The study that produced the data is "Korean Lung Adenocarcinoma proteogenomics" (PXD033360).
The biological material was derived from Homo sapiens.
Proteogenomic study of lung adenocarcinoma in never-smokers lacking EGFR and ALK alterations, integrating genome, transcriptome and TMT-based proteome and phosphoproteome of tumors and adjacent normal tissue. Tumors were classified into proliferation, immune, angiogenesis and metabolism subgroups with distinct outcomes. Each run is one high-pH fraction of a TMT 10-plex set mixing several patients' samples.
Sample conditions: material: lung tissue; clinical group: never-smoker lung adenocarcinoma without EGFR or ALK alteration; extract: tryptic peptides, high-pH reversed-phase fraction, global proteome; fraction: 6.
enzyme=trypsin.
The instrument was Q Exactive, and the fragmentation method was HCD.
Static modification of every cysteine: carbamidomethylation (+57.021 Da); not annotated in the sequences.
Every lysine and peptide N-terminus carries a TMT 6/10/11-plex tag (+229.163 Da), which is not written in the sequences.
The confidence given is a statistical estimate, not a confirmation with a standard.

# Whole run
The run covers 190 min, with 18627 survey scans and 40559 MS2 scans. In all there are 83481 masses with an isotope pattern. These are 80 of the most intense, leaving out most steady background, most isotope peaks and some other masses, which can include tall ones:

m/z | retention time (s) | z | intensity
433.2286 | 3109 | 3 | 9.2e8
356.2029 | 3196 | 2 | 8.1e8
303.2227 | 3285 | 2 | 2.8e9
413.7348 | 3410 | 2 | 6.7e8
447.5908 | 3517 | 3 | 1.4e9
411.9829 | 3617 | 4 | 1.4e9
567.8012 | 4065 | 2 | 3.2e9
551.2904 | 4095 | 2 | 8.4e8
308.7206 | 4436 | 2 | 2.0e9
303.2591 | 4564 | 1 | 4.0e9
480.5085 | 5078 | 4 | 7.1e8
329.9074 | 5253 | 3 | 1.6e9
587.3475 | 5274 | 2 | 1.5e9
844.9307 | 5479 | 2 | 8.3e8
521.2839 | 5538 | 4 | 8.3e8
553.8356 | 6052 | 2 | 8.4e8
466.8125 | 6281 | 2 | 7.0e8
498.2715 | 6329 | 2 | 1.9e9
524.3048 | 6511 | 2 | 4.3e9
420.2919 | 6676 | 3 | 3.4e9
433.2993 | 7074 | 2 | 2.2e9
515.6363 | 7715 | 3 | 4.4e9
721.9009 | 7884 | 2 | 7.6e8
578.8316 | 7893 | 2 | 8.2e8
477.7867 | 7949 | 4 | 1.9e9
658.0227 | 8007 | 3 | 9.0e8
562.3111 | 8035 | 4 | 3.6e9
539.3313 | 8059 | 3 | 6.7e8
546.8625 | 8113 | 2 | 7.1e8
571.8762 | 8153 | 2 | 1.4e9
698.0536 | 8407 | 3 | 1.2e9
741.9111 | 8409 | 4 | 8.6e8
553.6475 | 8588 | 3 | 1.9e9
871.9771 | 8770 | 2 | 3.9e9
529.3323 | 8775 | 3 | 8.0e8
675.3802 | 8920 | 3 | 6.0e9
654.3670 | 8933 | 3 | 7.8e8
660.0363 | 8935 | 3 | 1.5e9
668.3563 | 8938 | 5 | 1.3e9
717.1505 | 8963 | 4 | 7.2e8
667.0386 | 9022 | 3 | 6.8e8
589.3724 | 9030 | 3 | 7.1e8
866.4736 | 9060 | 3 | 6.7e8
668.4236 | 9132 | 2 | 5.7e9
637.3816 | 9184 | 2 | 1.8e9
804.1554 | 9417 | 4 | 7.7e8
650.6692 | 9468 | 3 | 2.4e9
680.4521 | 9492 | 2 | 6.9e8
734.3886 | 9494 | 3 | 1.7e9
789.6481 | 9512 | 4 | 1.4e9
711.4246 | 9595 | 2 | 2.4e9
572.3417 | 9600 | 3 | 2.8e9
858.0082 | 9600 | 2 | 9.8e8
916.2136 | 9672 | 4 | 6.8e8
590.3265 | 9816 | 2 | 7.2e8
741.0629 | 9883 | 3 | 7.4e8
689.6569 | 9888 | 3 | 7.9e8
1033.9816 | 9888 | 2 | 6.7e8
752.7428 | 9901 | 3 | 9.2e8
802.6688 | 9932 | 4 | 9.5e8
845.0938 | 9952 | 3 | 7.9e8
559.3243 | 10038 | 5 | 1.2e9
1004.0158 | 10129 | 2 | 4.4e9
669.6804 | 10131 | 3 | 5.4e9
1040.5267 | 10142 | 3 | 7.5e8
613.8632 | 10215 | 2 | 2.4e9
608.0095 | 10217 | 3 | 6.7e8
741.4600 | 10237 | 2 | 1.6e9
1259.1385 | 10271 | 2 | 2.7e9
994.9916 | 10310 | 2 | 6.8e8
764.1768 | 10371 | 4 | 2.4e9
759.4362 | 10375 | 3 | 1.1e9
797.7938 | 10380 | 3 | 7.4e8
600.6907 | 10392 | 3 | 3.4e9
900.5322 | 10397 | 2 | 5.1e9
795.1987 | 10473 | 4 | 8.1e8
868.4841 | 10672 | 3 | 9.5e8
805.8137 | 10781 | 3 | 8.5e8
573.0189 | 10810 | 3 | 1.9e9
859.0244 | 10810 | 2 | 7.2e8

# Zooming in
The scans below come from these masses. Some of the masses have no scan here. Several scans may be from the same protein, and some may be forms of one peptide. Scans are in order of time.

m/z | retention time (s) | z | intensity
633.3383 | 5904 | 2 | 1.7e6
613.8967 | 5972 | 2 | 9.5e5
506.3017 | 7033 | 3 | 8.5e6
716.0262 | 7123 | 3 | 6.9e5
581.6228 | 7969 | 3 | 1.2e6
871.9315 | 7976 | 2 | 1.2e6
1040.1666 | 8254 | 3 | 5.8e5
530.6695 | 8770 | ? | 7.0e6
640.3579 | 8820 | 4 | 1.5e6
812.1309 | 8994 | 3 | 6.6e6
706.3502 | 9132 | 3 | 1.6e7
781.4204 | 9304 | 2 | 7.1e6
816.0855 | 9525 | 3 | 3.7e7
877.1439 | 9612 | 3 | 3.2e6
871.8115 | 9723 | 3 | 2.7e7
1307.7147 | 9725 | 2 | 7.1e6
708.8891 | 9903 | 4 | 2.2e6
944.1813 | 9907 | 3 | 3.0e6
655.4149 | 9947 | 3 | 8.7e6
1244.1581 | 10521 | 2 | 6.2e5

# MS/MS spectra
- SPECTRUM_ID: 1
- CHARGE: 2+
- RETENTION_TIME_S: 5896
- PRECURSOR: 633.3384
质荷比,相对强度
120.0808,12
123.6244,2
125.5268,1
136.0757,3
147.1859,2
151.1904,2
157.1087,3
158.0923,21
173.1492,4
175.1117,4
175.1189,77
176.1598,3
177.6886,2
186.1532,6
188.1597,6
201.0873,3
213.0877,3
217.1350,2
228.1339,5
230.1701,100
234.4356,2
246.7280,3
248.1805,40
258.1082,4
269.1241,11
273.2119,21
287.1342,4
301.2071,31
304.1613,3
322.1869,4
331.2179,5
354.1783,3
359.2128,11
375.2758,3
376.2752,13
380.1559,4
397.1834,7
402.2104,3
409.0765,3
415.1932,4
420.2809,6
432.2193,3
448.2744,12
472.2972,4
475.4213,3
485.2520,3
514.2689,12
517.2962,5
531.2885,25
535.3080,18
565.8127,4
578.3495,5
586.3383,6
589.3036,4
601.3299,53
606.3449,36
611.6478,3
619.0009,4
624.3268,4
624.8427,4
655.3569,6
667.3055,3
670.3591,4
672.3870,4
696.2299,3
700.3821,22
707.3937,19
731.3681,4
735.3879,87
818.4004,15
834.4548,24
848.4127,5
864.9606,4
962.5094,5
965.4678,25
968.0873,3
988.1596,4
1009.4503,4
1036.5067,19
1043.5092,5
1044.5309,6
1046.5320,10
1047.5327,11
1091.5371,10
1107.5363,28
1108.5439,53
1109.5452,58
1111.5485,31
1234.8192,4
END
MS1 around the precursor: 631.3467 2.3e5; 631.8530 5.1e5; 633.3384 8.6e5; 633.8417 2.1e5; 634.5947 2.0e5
Peak annotations: 120.0808 [F immonium] | 157.1087 [y1-H2O] | 158.0923 [y1-NH3] | 175.1189 [y1] | 201.0873 [internal-AE] | 228.1339 [internal-VQ] | 230.1701 [tag ion] | 258.1082 [internal-QE] | 273.2119 [a1] | 287.1342 [y2-NH3] | 301.2071 [b1] | 304.1613 [y2] | 415.1932 [y3-NH3] | 420.2809 [a2] | 432.2193 [y3] | 448.2744 [b2] | 517.2962 [b3-H2O] | 531.2885 [y4] | 535.3080 [b3] | 578.3495 [a4] | 606.3449 [b4] | 624.3268 [precursor-H2O++] | 707.3937 [a5] | 731.3681 [y6] | 735.3879 [b5] | 818.4004 [y7] | 834.4548 [b6] | 962.5094 [b7] | 965.4678 [y8]
Shortlist:
- AFSAEVQER (0.99)
Source protein: Rho guanine nucleotide exchange factor 40 (ARHGEF40, Q8TER5)

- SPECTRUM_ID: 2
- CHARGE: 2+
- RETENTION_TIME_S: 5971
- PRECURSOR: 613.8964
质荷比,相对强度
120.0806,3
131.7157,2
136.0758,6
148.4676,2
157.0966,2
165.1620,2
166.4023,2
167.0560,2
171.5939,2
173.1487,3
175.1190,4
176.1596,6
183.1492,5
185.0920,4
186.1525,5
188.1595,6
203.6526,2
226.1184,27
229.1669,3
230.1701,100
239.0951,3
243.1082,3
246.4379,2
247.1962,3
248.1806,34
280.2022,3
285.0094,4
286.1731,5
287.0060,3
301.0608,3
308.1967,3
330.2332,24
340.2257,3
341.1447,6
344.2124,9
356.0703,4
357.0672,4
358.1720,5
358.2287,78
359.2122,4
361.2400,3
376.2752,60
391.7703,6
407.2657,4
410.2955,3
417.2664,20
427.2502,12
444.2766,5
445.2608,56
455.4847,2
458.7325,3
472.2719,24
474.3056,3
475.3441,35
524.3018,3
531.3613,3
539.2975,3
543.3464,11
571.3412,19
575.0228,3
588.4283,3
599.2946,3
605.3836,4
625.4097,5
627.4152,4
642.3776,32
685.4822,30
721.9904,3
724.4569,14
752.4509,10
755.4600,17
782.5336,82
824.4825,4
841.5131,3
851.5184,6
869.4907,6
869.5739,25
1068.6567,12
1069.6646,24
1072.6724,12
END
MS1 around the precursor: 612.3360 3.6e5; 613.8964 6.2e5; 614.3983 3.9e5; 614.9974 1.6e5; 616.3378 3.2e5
Peak annotations: 157.0966 [internal-SP-CO] | 185.0920 [internal-SP] | 230.1701 [tag ion] | 308.1967 [internal-PPI] | 330.2332 [a1] | 358.2287 [b1] | 376.2752 [y1] | 391.7703 [y5++] | 407.2657 [internal-PPIV] | 417.2664 [a2] | 427.2502 [b2-H2O] | 445.2608 [b2] | 475.3441 [y2] | 524.3018 [b3-H2O] | 588.4283 [y3] | 605.3836 [precursor-NH3++] | 685.4822 [y4] | 724.4569 [a5] | 752.4509 [b5] | 782.5336 [y5] | 851.5184 [b6] | 869.5739 [y6]
Shortlist:
- QSPPIVK (0.99)
Source protein: Solute carrier family 41 member 3 (SLC41A3, Q96GZ6)

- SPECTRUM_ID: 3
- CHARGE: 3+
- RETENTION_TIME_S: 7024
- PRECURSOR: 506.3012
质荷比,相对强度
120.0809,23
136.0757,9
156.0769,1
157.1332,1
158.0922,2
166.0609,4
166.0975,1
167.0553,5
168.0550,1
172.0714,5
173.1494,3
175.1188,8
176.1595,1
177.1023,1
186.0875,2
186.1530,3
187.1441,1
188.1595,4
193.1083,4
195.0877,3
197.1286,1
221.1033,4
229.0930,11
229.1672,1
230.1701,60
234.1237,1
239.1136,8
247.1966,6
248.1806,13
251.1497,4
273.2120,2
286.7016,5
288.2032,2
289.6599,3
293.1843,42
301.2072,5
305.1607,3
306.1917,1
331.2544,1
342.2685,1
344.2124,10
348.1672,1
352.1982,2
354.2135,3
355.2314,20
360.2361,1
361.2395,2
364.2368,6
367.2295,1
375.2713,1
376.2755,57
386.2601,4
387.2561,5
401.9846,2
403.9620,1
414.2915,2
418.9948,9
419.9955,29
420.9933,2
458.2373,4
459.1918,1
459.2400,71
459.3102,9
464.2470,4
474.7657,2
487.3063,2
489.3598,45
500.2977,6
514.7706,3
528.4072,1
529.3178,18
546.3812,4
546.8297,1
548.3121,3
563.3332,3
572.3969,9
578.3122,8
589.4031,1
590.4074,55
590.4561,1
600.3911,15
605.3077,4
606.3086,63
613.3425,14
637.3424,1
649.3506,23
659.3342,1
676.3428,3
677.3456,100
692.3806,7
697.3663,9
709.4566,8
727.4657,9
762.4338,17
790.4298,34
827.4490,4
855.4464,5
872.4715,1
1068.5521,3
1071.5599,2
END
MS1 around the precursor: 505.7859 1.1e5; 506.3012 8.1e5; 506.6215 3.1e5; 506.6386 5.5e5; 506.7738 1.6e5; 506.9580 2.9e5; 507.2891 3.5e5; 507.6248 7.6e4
Peak annotations: 120.0809 [F immonium] | 221.1033 [internal-HT-H2O] | 230.1701 [tag ion] | 239.1136 [internal-HT] | 251.1497 [internal-IH] | 286.7016 [y3-H2O++] | 344.2124 [b1] | 352.1982 [internal-IHT] | 355.2314 [y4-H2O++] | 364.2368 [y4++] | 376.2755 [y1] | 459.2400 [b2] | 464.2470 [b6++] | 489.3598 [y2] | 500.2977 [precursor-H2O+++] | 514.7706 [b7++] | 572.3969 [y3-H2O] | 578.3122 [a3] | 590.4074 [y3] | 606.3086 [b3] | 649.3506 [a4] | 659.3342 [b4-H2O] | 677.3456 [b4] | 709.4566 [y4-H2O] | 727.4657 [y4] | 762.4338 [a5] | 790.4298 [b5]
Shortlist:
- NDFAIHTLK (0.99)
Source protein: T-cell immunomodulatory protein (ITFG1, Q8TB96)

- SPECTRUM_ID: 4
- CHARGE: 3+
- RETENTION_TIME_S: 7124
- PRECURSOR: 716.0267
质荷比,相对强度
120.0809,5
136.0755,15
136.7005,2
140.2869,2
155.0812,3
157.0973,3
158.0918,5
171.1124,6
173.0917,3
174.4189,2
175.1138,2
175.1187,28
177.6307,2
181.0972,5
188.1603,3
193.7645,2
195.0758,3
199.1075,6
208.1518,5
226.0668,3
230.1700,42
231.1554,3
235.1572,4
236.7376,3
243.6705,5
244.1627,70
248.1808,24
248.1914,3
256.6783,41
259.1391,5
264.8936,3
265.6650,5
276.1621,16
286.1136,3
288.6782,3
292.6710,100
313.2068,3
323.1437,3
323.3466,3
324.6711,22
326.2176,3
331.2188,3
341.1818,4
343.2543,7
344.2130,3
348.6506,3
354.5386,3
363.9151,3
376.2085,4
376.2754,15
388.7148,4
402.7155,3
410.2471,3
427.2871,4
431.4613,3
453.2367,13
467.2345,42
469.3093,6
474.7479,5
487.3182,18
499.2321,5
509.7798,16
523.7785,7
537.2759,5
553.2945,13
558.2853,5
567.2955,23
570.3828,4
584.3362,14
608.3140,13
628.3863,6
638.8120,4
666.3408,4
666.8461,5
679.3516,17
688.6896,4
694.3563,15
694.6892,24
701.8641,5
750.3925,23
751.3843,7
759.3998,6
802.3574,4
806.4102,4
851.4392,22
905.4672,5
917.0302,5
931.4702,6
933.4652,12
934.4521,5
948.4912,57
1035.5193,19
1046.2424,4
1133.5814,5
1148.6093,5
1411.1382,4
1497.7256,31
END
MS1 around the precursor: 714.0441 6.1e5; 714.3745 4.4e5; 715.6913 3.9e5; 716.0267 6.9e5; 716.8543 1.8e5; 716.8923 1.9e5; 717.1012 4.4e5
Peak annotations: 120.0809 [F immonium] | 136.0755 [Y immonium] | 158.0918 [y1-NH3] | 175.1187 [y1] | 230.1700 [tag ion] | 259.1391 [y2-NH3] | 276.1621 [y2] | 324.6711 [b3++] | 341.1818 [internal-PTAA] | 469.3093 [b2-CH4SO] | 474.7479 [y9++] | 499.2321 [b6++] | 537.2759 [y4] | 584.3362 [b3-CH4SO] | 608.3140 [y5] | 638.8120 [b9-H2O++] | 679.3516 [y6] | 694.3563 [precursor-CH4SO+++] | 694.6892 [precursor-CH4SO+++ isotope] | 750.3925 [y7] | 851.4392 [y8] | 931.4702 [y9-NH3] | 933.4652 [b6-CH4SO] | 948.4912 [y9] | 1035.5193 [y10] | 1133.5814 [b8-CH4SO] | 1148.6093 [y11] | 1497.7256 [y14]
Shortlist:
- M[Oxidation]RN[Deamidated]GYELSPTAAANFTR picked at isotope +1 (0.90)
Source protein: Proteasome subunit beta type-2 (PSMB2, P49721)

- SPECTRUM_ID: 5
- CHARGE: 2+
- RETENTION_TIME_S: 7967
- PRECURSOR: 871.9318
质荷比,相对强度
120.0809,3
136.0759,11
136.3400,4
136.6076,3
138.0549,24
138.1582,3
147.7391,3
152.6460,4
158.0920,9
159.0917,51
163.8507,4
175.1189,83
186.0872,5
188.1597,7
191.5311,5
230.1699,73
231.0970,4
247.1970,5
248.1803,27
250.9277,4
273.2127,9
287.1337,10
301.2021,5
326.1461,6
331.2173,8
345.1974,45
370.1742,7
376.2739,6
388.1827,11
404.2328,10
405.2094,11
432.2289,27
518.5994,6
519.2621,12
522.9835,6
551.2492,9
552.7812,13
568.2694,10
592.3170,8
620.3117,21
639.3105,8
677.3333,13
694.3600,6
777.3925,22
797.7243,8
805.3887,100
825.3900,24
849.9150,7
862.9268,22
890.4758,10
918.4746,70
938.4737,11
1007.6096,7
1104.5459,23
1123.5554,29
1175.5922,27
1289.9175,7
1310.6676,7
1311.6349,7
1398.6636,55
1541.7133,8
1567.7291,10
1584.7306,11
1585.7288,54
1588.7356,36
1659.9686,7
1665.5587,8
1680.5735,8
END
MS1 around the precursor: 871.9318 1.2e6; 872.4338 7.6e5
Peak annotations: 136.0759 [Y immonium] | 158.0920 [y1-NH3] | 159.0917 [W immonium] | 175.1189 [y1] | 186.0872 [internal-GQ] | 230.1699 [tag ion] | 231.0970 [internal-TE] | 287.1337 [y2-NH3] | 345.1974 [b1] | 388.1827 [y3-NH3] | 404.2328 [a2] | 405.2094 [y3] | 432.2289 [b2] | 519.2621 [b3] | 551.2492 [y4-NH3] | 568.2694 [y4] | 592.3170 [a4] | 620.3117 [b4] | 639.3105 [y5] | 677.3333 [b5] | 777.3925 [a6] | 805.3887 [b6] | 825.3900 [y6] | 862.9268 [precursor-H2O++] | 890.4758 [a7] | 918.4746 [b7] | 938.4737 [y7] | 1104.5459 [b8] | 1123.5554 [y9] | 1175.5922 [b9] | 1311.6349 [y11] | 1398.6636 [y12]
Shortlist:
- DSSTGQLWAYTER (0.99)
Source protein: Vacuolar protein sorting-associated protein 18 homolog (VPS18, Q9P253)

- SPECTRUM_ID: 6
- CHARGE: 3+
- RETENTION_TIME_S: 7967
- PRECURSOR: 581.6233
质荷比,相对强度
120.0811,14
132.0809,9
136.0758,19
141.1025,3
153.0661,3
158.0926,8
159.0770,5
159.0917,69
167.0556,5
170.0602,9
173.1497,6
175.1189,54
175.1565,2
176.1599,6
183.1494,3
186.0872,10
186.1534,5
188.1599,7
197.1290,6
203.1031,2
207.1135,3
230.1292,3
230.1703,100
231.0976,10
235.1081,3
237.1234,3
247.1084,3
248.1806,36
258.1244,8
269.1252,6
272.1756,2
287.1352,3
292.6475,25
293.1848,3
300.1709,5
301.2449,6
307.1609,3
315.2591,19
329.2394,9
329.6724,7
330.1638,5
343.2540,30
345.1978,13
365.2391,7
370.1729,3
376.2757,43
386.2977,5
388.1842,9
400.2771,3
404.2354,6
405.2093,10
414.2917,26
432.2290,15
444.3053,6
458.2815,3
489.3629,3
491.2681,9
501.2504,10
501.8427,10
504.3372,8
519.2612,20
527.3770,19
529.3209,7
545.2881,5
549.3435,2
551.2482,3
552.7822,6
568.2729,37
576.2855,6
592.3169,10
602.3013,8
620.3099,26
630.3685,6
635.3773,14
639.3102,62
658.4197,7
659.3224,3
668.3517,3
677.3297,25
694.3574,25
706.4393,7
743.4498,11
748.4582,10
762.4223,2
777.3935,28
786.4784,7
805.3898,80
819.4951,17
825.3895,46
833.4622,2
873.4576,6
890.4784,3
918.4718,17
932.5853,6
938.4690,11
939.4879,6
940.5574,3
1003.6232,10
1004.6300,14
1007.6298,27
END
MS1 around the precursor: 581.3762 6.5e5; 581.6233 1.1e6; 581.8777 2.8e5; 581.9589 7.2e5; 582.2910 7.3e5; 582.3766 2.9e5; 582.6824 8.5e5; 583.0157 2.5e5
Same neutral mass as scan 5, at another charge and at about the same time. The peaks in common include that scan's b6, b7, y1, y3, y4, y5, y6 and y7.
Peak annotations: 136.0758 [Y immonium] | 158.0926 [y1-NH3] | 159.0770 [internal-TG] | 159.0917 [W immonium] | 175.1189 [y1] | 186.0872 [internal-GQ] | 203.1031 [internal-TE-CO] | 207.1135 [internal-AY-CO] | 230.1292 [internal-WA-CO] | 230.1703 [tag ion] | 231.0976 [internal-TE] | 235.1081 [internal-AY] | 258.1244 [internal-WA] | 272.1756 [internal-LW-CO] | 287.1352 [y2-NH3] | 300.1709 [internal-LW] | 345.1978 [b1] | 388.1842 [y3-NH3] | 404.2354 [a2] | 405.2093 [y3] | 432.2290 [b2] | 491.2681 [a3] | 501.2504 [b3-H2O] | 519.2612 [b3] | 551.2482 [y4-NH3] | 568.2729 [y4] | 592.3169 [a4] | 602.3013 [b4-H2O] | 620.3099 [b4] | 639.3102 [y5] | 659.3224 [b5-H2O] | 677.3297 [b5] | 777.3935 [a6] | 805.3898 [b6] | 825.3895 [y6] | 890.4784 [a7] | 918.4718 [b7] | 938.4690 [y7]
Shortlist:
- DSSTGQLWAYTER (0.99)
Source protein: Vacuolar protein sorting-associated protein 18 homolog (VPS18, Q9P253)

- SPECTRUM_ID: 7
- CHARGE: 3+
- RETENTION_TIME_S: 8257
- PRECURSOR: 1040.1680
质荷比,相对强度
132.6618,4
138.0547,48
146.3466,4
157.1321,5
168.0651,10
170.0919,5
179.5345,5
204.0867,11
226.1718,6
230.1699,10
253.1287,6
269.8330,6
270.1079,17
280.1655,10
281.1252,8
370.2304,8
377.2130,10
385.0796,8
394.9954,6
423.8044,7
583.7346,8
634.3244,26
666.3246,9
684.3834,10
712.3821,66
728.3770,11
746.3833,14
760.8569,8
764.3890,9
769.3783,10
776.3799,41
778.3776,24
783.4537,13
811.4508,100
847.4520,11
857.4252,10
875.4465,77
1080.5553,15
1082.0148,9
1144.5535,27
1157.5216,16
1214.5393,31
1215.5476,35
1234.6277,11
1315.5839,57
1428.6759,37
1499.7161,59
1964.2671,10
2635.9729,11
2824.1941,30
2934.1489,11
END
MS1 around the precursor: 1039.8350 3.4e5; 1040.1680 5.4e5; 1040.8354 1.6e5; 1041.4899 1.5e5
Peak annotations: 230.1699 [tag ion] | 270.1079 [internal-PGD] | 370.2304 [b2-CH4SO] | 377.2130 [b1] | 712.3821 [b6-CH4SO] | 728.3770 [y6] | 776.3799 [b6] | 811.4508 [b7-CH4SO] | 847.4520 [a7] | 857.4252 [y7] | 875.4465 [b7] | 1080.5553 [b10-CH4SO] | 1144.5535 [b10] | 1157.5216 [y10] | 1214.5393 [y11] | 1215.5476 [y11 isotope] | 1315.5839 [y12] | 1428.6759 [y13] | 1499.7161 [y14]
Shortlist:
- M[Oxidation]GPSSAVPGDSM[Oxidation]QLAITGGNEEGFFTTR (0.90)
Source protein: Isoform C of Fibulin-1 (FBLN1, P23142-4)

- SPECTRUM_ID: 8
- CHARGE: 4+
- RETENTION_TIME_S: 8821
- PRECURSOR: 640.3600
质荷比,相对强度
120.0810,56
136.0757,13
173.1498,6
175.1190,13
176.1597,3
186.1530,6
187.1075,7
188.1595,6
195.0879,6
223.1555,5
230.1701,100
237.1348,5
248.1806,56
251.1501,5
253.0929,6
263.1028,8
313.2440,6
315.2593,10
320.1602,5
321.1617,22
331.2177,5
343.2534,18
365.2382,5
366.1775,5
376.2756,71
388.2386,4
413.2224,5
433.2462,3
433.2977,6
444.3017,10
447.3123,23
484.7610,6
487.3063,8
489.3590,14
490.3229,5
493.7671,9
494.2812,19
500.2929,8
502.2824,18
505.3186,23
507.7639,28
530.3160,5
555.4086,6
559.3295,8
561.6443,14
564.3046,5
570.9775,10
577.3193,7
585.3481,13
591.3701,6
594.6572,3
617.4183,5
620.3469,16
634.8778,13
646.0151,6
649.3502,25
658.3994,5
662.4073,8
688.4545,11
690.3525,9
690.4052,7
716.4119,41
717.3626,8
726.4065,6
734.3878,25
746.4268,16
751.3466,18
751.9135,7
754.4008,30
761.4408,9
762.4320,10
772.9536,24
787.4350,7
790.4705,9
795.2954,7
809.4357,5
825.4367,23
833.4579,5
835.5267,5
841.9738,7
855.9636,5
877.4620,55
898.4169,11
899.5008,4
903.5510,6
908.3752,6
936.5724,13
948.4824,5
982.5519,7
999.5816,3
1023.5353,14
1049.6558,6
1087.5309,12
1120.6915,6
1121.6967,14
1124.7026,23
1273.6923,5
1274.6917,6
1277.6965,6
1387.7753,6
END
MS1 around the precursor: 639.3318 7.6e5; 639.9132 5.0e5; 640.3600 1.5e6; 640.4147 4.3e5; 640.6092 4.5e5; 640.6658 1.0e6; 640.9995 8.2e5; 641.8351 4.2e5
Peak annotations: 120.0810 [F immonium] | 136.0757 [Y immonium] | 230.1701 [tag ion] | 320.1602 [internal-YVG] | 366.1775 [internal-LDH] | 376.2756 [y1] | 388.2386 [b2] | 433.2462 [internal-LYVG] | 487.3063 [y2-H2O] | 500.2929 [y7++] | 502.2824 [b3] | 505.3186 [y2] | 507.7639 [b7++] | 564.3046 [b8++] | 585.3481 [y9++] | 634.8778 [y10++] | 649.3502 [b4] | 716.4119 [y11++] | 746.4268 [y5] | 762.4320 [b5] | 772.9536 [y12++] | 877.4620 [b6] | 982.5519 [y7-NH3] | 999.5816 [y7]
Shortlist:
- SANFLDHLYVGIPRPSGEK (0.99)
Source protein: T-cell immunomodulatory protein (ITFG1, Q8TB96)
Further peaks fit a co-eluting peptide: LTFAQLK, charge 2, m/z 639.91; its peaks: 444.3017 [b2] | 489.3590 [y2] | 591.3701 [b3] | 617.4183 [y3] | 662.4073 [b4] | 688.4545 [y4] | 790.4705 [b5] | 835.5267 [y5] | 903.5510 [b6] | 936.5724 [y6]

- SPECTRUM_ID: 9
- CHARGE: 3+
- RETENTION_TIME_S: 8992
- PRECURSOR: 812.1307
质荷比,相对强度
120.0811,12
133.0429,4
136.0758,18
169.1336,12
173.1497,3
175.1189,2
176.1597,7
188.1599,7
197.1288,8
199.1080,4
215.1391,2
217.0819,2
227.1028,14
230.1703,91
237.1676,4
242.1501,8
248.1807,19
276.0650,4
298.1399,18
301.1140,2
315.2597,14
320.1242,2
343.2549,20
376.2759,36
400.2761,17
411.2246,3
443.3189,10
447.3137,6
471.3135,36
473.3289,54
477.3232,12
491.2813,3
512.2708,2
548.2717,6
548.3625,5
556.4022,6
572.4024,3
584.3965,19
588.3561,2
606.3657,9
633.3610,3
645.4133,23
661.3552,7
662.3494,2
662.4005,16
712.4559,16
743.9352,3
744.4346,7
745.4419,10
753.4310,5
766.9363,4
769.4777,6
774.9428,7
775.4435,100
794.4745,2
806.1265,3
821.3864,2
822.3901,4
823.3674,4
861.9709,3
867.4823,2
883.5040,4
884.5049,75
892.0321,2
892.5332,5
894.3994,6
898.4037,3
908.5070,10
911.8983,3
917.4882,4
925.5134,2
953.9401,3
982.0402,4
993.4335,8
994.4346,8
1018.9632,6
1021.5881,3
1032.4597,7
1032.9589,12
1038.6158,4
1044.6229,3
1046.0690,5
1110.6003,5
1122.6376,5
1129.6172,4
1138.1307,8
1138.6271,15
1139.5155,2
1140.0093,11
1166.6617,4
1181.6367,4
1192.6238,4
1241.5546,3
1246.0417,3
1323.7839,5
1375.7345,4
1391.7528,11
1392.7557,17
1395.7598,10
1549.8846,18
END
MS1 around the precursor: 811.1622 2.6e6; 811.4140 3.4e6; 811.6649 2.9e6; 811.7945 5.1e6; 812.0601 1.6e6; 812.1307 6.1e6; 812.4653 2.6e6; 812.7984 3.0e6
Peak annotations: 136.0758 [Y immonium] | 197.1288 [internal-LT-H2O] | 199.1080 [internal-PE-CO] | 215.1391 [internal-LT] | 227.1028 [internal-PE] | 230.1703 [tag ion] | 242.1501 [internal-LQ] | 298.1399 [internal-PEA] | 301.1140 [internal-QGD] | 315.2597 [a1] | 343.2549 [b1] | 376.2759 [y1] | 400.2761 [b2] | 411.2246 [internal-PEAL] | 443.3189 [a3] | 471.3135 [b3] | 477.3232 [y2] | 512.2708 [internal-PEALT] | 556.4022 [a4] | 584.3965 [b4] | 588.3561 [y3-H2O] | 606.3657 [y3] | 662.4005 [y9++] | 712.4559 [b5] | 745.4419 [y4-NH3] | 766.9363 [y11-NH3++] | 769.4777 [b6] | 775.4435 [y11++] | 806.1265 [precursor-NH3+++] | 867.4823 [b7-NH3] | 884.5049 [b7] | 908.5070 [y5-NH3] | 982.0402 [y15++] | 1021.5881 [y6-NH3] | 1038.6158 [y6] | 1046.0690 [y17++] | 1110.6003 [b9] | 1122.6376 [y7-NH3] | 1181.6367 [b10] | 1323.7839 [y9] | 1395.7598 [b12] | 1549.8846 [y11]
Shortlist:
- LGALQGDPEALTLYRETK picked at isotope +1 (0.99)
Source protein: Vacuolar protein sorting-associated protein 18 homolog (VPS18, Q9P253)

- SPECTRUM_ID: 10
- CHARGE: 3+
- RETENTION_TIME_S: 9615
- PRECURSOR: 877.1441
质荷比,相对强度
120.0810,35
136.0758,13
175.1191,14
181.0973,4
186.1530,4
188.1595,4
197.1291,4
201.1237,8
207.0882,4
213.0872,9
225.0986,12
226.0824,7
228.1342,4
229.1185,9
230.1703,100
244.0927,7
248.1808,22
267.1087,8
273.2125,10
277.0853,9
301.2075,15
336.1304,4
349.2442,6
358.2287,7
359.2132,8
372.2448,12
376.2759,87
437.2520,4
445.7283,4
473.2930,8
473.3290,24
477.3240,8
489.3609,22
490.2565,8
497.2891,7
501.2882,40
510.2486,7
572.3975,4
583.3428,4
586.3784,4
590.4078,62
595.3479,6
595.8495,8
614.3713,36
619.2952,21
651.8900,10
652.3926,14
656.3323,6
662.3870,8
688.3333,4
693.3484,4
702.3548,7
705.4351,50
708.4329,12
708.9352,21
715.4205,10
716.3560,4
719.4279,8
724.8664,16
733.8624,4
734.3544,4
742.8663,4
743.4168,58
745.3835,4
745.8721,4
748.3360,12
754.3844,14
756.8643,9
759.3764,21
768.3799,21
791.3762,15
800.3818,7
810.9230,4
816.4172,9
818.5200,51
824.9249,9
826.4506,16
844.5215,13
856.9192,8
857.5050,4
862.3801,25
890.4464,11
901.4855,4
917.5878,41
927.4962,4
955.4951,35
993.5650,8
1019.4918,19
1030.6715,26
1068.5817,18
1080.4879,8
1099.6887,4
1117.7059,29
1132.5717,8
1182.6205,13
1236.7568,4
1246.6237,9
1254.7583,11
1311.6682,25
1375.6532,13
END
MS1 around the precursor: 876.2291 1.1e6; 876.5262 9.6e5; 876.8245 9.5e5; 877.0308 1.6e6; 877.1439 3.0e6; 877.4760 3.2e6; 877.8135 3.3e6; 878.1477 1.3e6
Peak annotations: 201.1237 [internal-SL] | 207.0882 [internal-HS-H2O] | 225.0986 [internal-HS] | 226.0824 [internal-NE-H2O] | 228.1342 [internal-LN] | 229.1185 [internal-ID] | 230.1703 [tag ion] | 244.0927 [internal-NE] | 267.1087 [internal-EH] | 273.2125 [a1] | 277.0853 [internal-EM[Oxidation]] | 301.2075 [b1] | 372.2448 [b2] | 376.2759 [y1] | 437.2520 [internal-HSLV] | 473.2930 [a3] | 489.3609 [y2] | 501.2882 [b3] | 572.3975 [y3-H2O] | 586.3784 [a4] | 590.4078 [y3] | 614.3713 [b4] | 705.4351 [y4] | 715.4205 [a5] | 743.4168 [b5] | 756.8643 [b11++] | 791.3762 [b12-H2O++] | 800.3818 [b12++] | 818.5200 [y5] | 826.4506 [b6-CH4SO] | 856.9192 [b13++] | 890.4464 [b6] | 917.5878 [y6] | 955.4951 [b7-CH4SO] | 1019.4918 [b7] | 1030.6715 [y7] | 1068.5817 [b8-CH4SO] | 1099.6887 [y8-H2O] | 1117.7059 [y8] | 1132.5717 [b8] | 1182.6205 [b9-CH4SO] | 1236.7568 [y9-H2O] | 1246.6237 [b9] | 1254.7583 [y9] | 1311.6682 [b10-CH4SO] | 1375.6532 [b10]
Shortlist:
- AAELEM[Oxidation]ELNEHSLVIDTLK (0.99)
Source protein: Prefoldin subunit 2 (PFDN2, Q9UHV9)

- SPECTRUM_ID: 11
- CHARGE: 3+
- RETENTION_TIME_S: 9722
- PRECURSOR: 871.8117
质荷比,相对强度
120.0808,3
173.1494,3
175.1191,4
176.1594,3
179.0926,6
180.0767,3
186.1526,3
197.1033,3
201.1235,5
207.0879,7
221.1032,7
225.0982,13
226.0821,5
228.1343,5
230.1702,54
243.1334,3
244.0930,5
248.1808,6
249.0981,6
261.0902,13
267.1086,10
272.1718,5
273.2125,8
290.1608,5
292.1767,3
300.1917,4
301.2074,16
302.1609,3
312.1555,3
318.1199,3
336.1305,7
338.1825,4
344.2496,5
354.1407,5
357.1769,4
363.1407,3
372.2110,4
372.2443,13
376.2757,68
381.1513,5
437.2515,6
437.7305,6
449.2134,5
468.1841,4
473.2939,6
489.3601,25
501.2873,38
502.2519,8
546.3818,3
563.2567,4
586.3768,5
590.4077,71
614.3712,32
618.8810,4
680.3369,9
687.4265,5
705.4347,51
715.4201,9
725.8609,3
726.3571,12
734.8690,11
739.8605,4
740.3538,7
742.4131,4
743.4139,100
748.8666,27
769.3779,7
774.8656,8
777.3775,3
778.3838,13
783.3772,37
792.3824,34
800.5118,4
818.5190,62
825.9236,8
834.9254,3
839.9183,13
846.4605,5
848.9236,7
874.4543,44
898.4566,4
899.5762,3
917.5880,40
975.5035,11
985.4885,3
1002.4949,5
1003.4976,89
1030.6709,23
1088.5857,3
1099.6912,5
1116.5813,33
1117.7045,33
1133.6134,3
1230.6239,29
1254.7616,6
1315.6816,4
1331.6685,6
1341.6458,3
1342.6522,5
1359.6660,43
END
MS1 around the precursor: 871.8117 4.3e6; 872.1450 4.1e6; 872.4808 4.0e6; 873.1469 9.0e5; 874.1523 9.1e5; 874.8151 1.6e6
Against scan 10, this peptide measures about 16.00 Da lighter. Recurring here: that scan's y2, y3, y4, y5, y6, y7, y8 and y9. Shifted by that mass: that scan's b6 to 874.4543, b7 to 1003.4976, b8 to 1116.5813, b9 to 1230.6239, b10 to 1359.6660.
Peak annotations: 197.1033 [internal-HS-CO] | 201.1235 [internal-SL] | 207.0879 [internal-HS-H2O] | 225.0982 [internal-HS] | 226.0821 [internal-NE-H2O] | 228.1343 [internal-LN] | 230.1702 [tag ion] | 243.1334 [internal-EL] | 244.0930 [internal-NE] | 249.0981 [internal-EH-H2O] | 261.0902 [internal-EM] | 267.1086 [internal-EH] | 273.2125 [a1] | 300.1917 [internal-SLV] | 301.2074 [b1] | 336.1305 [internal-EHS-H2O] | 338.1825 [internal-HSL] | 344.2496 [a2] | 354.1407 [internal-EHS] | 357.1769 [internal-ELN] | 363.1407 [internal-NEH-H2O] | 372.2443 [b2] | 376.2757 [y1] | 381.1513 [internal-NEH] | 437.2515 [internal-HSLV] | 468.1841 [internal-NEHS] | 473.2939 [a3] | 489.3601 [y2] | 501.2873 [b3] | 586.3768 [a4] | 590.4077 [y3] | 614.3712 [b4] | 618.8810 [y9-H2O++] | 687.4265 [y4-H2O] | 705.4347 [y4] | 715.4201 [a5] | 739.8605 [b11-H2O++] | 740.3538 [b11-NH3++] | 743.4139 [b5] | 748.8666 [b11++] | 783.3772 [b12-H2O++] | 792.3824 [b12++] | 800.5118 [y5-H2O] | 818.5190 [y5] | 839.9183 [b13-H2O++] | 846.4605 [a6] | 848.9236 [b13++] | 874.4543 [b6] | 898.4566 [b14++] | 899.5762 [y6-H2O] | 917.5880 [y6] | 975.5035 [a7] | 985.4885 [b7-H2O] | 1003.4976 [b7] | 1030.6709 [y7] | 1088.5857 [a8] | 1099.6912 [y8-H2O] | 1116.5813 [b8] | 1117.7045 [y8] | 1230.6239 [b9] | 1254.7616 [y9] | 1331.6685 [a10] | 1341.6458 [b10-H2O] | 1342.6522 [b10-NH3] | 1359.6660 [b10]
Shortlist:
- AAELEMELNEHSLVIDTLK (0.99)
Source protein: Prefoldin subunit 2 (PFDN2, Q9UHV9)

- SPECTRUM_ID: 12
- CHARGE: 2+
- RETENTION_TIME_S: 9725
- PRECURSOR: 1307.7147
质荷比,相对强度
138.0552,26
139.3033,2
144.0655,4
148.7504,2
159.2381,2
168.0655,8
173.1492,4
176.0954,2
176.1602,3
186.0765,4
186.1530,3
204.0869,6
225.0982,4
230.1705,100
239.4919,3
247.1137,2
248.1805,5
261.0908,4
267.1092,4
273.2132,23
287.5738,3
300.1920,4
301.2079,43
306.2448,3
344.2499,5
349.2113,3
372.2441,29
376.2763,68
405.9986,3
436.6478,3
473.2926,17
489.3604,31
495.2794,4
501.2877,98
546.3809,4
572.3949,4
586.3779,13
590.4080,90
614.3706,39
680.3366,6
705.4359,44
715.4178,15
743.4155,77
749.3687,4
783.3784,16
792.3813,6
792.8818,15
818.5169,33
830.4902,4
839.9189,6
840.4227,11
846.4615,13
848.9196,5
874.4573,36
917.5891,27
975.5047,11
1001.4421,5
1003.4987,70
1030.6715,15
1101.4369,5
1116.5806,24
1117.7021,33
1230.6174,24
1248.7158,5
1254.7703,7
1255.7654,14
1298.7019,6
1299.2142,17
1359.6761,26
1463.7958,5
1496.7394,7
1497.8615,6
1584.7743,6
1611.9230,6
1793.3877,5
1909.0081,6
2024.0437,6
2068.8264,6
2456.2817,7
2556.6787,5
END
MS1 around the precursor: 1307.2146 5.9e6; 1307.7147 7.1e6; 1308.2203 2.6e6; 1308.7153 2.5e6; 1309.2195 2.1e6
Peak annotations: 225.0982 [internal-HS] | 230.1705 [tag ion] | 261.0908 [internal-EM] | 267.1092 [internal-EH] | 273.2132 [a1] | 300.1920 [internal-SLV] | 301.2079 [b1] | 344.2499 [a2] | 372.2441 [b2] | 376.2763 [y1] | 473.2926 [a3] | 489.3604 [y2] | 501.2877 [b3] | 572.3949 [y3-H2O] | 586.3779 [a4] | 590.4080 [y3] | 614.3706 [b4] | 705.4359 [y4] | 715.4178 [a5] | 743.4155 [b5] | 783.3784 [b12-H2O++] | 792.3813 [b12++] | 792.8818 [b12++ isotope] | 818.5169 [y5] | 839.9189 [b13-H2O++] | 840.4227 [b13-NH3++] | 846.4615 [a6] | 848.9196 [b13++] | 874.4573 [b6] | 917.5891 [y6] | 975.5047 [a7] | 1003.4987 [b7] | 1030.6715 [y7] | 1116.5806 [b8] | 1117.7021 [y8] | 1230.6174 [b9] | 1254.7703 [y9] | 1255.7654 [y9 isotope] | 1298.7019 [precursor-NH3++] | 1299.2142 [precursor-NH3++ isotope] | 1359.6761 [b10] | 1496.7394 [b11] | 1497.8615 [y11] | 1909.0081 [b15] | 2024.0437 [b16]
Shortlist:
- AAELEMELNEHSLVIDTLK picked at isotope +1 (0.99)
Source protein: Prefoldin subunit 2 (PFDN2, Q9UHV9)

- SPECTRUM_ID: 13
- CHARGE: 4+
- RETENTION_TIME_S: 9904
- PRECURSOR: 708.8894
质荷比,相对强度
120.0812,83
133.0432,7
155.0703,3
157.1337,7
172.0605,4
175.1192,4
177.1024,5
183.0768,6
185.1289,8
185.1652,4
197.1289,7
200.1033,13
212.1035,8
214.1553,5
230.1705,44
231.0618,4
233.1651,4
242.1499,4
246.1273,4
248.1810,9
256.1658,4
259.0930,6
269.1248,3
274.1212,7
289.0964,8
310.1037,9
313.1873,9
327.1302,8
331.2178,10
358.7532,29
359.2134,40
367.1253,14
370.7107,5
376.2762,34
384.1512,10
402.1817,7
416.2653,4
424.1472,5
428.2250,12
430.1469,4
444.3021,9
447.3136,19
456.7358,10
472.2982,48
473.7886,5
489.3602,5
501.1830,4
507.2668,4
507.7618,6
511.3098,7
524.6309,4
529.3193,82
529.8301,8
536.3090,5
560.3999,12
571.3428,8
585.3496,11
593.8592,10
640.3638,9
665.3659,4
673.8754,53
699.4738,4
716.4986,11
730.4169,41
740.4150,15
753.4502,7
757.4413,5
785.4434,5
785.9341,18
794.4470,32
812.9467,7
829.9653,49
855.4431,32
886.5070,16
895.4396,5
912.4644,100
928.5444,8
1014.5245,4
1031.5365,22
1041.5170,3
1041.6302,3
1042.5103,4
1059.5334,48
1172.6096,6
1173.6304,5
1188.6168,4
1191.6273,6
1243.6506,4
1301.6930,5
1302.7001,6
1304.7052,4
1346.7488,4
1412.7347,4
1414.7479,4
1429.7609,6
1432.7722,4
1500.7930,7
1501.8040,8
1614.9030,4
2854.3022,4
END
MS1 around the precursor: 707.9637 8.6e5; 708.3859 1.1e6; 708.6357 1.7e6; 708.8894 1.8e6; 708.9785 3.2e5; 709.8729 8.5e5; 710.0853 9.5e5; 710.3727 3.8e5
Peak annotations: 120.0812 [F immonium] | 133.0432 [C(cam) immonium] | 157.1337 [internal-LA-CO] | 185.1289 [internal-LA] | 200.1033 [internal-AQ] | 212.1035 [internal-PN] | 214.1553 [internal-QL-CO] | 230.1705 [tag ion] | 242.1499 [internal-QL] | 246.1273 [internal-LC-CO] | 269.1248 [internal-GPN] | 274.1212 [internal-LC] | 289.0964 [internal-CQ] | 313.1873 [internal-LAQ] | 327.1302 [internal-PND] | 331.2178 [a1] | 358.7532 [y4++] | 359.2134 [b1] | 376.2762 [y1] | 384.1512 [internal-GPND] | 402.1817 [internal-QLC] | 416.2653 [y5++] | 444.3021 [a2] | 447.3136 [y2] | 472.2982 [b2] | 511.3098 [b3-H2O] | 529.3193 [b3] | 529.8301 [y7++] | 560.3999 [y3] | 585.3496 [y8-NH3++] | 593.8592 [y8++] | 640.3638 [y14+++] | 665.3659 [y9-NH3++] | 673.8754 [y9++] | 699.4738 [y4-NH3] | 716.4986 [y4] | 730.4169 [y10++] | 740.4150 [b5] | 785.4434 [y11-H2O++] | 785.9341 [y11-NH3++] | 794.4470 [y11++] | 829.9653 [y12++] | 855.4431 [b6] | 886.5070 [y13++] | 895.4396 [b7-NH3] | 912.4644 [b7] | 928.5444 [y6-NH3] | 1031.5365 [a8] | 1041.5170 [b8-H2O] | 1041.6302 [y7-NH3] | 1042.5103 [b8-NH3] | 1059.5334 [b8] | 1172.6096 [b9] | 1243.6506 [b10] | 1346.7488 [y9]
Shortlist:
- EIGPNDGFLAQLCQLNDRLAK picked at isotope +2 (0.99)
Source protein: Dual specificity protein phosphatase 3 (DUSP3, P51452)

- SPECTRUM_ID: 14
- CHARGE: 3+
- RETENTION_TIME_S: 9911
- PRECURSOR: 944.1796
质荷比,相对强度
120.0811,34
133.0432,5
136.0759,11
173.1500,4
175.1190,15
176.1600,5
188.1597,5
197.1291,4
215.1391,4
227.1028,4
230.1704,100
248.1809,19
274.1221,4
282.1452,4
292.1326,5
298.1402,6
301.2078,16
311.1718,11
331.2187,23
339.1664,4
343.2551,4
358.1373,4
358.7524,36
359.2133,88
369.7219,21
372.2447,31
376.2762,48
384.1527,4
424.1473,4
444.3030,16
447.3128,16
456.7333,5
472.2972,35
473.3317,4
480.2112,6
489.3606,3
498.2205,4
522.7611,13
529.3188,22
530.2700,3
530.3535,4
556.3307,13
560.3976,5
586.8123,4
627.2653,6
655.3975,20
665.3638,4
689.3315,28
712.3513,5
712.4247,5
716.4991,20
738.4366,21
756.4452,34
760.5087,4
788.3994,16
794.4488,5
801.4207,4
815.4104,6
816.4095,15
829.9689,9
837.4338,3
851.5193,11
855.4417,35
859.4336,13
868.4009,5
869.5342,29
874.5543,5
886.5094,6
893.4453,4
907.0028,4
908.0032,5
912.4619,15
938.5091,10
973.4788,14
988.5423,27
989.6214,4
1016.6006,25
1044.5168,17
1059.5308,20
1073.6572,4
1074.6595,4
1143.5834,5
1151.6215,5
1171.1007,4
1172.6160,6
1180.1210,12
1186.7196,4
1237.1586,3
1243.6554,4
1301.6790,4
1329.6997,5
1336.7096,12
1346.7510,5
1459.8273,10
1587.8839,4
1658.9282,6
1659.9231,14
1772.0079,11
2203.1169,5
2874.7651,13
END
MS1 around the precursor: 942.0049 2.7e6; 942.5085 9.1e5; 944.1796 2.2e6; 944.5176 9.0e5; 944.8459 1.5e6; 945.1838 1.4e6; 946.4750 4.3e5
Peak annotations: 120.0811 [F immonium] | 133.0432 [C(cam) immonium] | 230.1704 [tag ion] | 274.1221 [internal-LC] | 331.2187 [a1] | 358.7524 [y4++] | 359.2133 [b1] | 376.2762 [y1] | 384.1527 [internal-GPND] | 444.3030 [a2] | 447.3128 [y2] | 472.2972 [b2] | 529.3188 [b3] | 560.3976 [y3] | 665.3638 [y9-NH3++] | 716.4991 [y4] | 794.4488 [y11++] | 829.9689 [y12++] | 837.4338 [b6-H2O] | 855.4417 [b6] | 886.5094 [y13++] | 912.4619 [b7] | 938.5091 [precursor-NH3+++] | 1059.5308 [b8] | 1151.6215 [y18++] | 1172.6160 [b9] | 1180.1210 [y19++] | 1186.7196 [y8] | 1243.6554 [b10] | 1346.7510 [y9] | 1459.8273 [y10] | 1587.8839 [y11] | 1658.9282 [y12] | 1772.0079 [y13]
Shortlist:
- EIGPNDGFLAQLCQLNDRLAK (0.99)
Source protein: Dual specificity protein phosphatase 3 (DUSP3, P51452)

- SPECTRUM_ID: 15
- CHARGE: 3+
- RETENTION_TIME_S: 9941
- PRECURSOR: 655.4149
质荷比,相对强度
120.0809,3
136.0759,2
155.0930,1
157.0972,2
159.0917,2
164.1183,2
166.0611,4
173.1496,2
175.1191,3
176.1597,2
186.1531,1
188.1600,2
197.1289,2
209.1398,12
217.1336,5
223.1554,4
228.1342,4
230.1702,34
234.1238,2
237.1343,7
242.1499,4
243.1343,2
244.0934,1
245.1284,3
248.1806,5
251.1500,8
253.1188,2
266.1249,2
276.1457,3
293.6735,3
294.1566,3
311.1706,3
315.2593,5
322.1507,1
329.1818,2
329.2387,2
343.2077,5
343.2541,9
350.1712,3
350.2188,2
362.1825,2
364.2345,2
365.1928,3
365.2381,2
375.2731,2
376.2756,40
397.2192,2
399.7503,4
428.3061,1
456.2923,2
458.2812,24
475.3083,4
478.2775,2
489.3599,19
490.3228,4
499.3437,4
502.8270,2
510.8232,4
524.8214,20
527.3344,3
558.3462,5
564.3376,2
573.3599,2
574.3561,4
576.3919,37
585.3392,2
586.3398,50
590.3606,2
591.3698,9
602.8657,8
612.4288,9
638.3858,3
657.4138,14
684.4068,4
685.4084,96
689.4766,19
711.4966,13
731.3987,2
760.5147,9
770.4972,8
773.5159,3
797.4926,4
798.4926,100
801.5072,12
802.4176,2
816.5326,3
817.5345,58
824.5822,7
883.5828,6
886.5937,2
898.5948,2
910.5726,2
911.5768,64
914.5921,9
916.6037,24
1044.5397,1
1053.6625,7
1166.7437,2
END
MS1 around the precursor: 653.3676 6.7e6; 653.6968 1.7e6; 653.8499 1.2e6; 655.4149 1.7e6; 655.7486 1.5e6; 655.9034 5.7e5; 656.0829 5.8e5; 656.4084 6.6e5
Peak annotations: 157.0972 [internal-VG] | 209.1398 [internal-HV-CO] | 223.1554 [internal-IH-CO] | 228.1342 [internal-QV] | 230.1702 [tag ion] | 237.1343 [internal-HV] | 242.1499 [internal-GAL] | 244.0934 [internal-DQ] | 251.1500 [internal-IH] | 294.1566 [internal-HVG] | 315.2593 [a1] | 329.1818 [internal-GALS] | 343.2541 [b1] | 350.2188 [internal-IHV] | 364.2345 [internal-IIH] | 365.1928 [internal-HVGA] | 376.2756 [y1] | 458.2812 [b2] | 489.3599 [y2] | 524.8214 [b7++] | 527.3344 [y8++] | 558.3462 [a3] | 574.3561 [b8++] | 576.3919 [y3] | 586.3398 [b3] | 602.8657 [b9++] | 638.3858 [b10++] | 657.4138 [a4] | 685.4084 [b4] | 689.4766 [y4] | 760.5147 [y5] | 770.4972 [a5] | 798.4926 [b5] | 817.5345 [y6] | 883.5828 [a6] | 898.5948 [y7-H2O] | 911.5768 [b6] | 916.6037 [y7] | 1053.6625 [y8] | 1166.7437 [y9]
Shortlist:
- LDQVIIHVGALSLK (0.99)
Source protein: N-acetylneuraminate lyase (NPL, Q9BXD5)

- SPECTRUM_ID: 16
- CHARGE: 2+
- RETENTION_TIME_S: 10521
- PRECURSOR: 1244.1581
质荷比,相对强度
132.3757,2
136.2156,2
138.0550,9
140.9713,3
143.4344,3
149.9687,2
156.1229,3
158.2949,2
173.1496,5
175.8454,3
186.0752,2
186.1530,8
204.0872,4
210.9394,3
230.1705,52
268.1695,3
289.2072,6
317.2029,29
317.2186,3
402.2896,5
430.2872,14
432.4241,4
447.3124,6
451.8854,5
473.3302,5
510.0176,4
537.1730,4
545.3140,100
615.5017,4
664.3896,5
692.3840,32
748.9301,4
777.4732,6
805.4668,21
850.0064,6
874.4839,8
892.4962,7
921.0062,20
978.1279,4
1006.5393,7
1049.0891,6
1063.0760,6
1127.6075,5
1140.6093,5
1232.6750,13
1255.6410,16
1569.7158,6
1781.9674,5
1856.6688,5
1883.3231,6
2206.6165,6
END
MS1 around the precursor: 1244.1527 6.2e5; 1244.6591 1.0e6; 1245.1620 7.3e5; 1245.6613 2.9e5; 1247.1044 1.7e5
Peak annotations: 230.1705 [tag ion] | 289.2072 [a1] | 317.2029 [b1] | 402.2896 [a2] | 430.2872 [b2] | 545.3140 [b3] | 664.3896 [a4] | 692.3840 [b4] | 777.4732 [a5] | 805.4668 [b5] | 874.4839 [b6-H2O] | 892.4962 [b6] | 921.0062 [b12++] | 1006.5393 [b14++] | 1063.0760 [b15++] | 1127.6075 [b16++] | 1140.6093 [b8] | 1232.6750 [y10] | 1255.6410 [b9]
Shortlist:
- SLDFLSFTDLKDGNLEAGS (0.99)
Source protein: N-acetylneuraminate lyase (NPL, Q9BXD5)

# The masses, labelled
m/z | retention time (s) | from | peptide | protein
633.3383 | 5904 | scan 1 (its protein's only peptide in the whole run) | AFSAEVQER | ARHGEF40 (rests on one peptide)
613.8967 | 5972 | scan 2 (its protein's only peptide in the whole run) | QSPPIVK | SLC41A3 (rests on one peptide)
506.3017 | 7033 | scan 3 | NDFAIHTLK | ITFG1
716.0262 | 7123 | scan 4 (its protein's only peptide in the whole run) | M[Oxidation]RN[Deamidated]GYELSPTAAANFTR picked at isotope +1 | PSMB2 (rests on one peptide)
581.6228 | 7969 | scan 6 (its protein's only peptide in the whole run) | DSSTGQLWAYTER | VPS18 (rests on one peptide)
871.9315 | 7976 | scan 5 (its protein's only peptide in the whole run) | DSSTGQLWAYTER | VPS18 (rests on one peptide)
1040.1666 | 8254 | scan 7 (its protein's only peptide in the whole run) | M[Oxidation]GPSSAVPGDSM[Oxidation]QLAITGGNEEGFFTTR | FBLN1 (rests on one peptide)
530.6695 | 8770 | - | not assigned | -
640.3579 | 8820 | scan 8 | SANFLDHLYVGIPRPSGEK | ITFG1
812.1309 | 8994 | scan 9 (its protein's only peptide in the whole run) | LGALQGDPEALTLYRETK picked at isotope +1 | VPS18 (rests on one peptide)
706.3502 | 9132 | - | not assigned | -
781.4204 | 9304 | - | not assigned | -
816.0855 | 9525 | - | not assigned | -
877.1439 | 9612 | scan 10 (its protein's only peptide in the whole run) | AAELEM[Oxidation]ELNEHSLVIDTLK | PFDN2 (rests on one peptide)
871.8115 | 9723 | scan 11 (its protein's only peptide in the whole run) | AAELEMELNEHSLVIDTLK | PFDN2 (rests on one peptide)
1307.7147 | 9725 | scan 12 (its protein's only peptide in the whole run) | AAELEMELNEHSLVIDTLK picked at isotope +1 | PFDN2 (rests on one peptide)
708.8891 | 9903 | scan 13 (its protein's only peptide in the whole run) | EIGPNDGFLAQLCQLNDRLAK picked at isotope +2 | DUSP3 (rests on one peptide)
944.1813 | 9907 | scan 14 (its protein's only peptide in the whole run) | EIGPNDGFLAQLCQLNDRLAK | DUSP3 (rests on one peptide)
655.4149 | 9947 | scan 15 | LDQVIIHVGALSLK | NPL
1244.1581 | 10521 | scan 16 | SLDFLSFTDLKDGNLEAGS | NPL

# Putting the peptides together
- Scans 3 and 8: 2 peptides of T-cell immunomodulatory protein (ITFG1, Q8TB96). These scans cover residues 422-430 and 508-526 of its 612 residues.
- Scans 5, 6 and 9: 2 peptides of Vacuolar protein sorting-associated protein 18 homolog (VPS18, Q9P253). These scans cover residues 372-384 and 503-520 of its 973 residues.
- Scans 15 and 16: 2 peptides of N-acetylneuraminate lyase (NPL, Q9BXD5). These scans cover residues 78-91 and 302-320 of its 320 residues.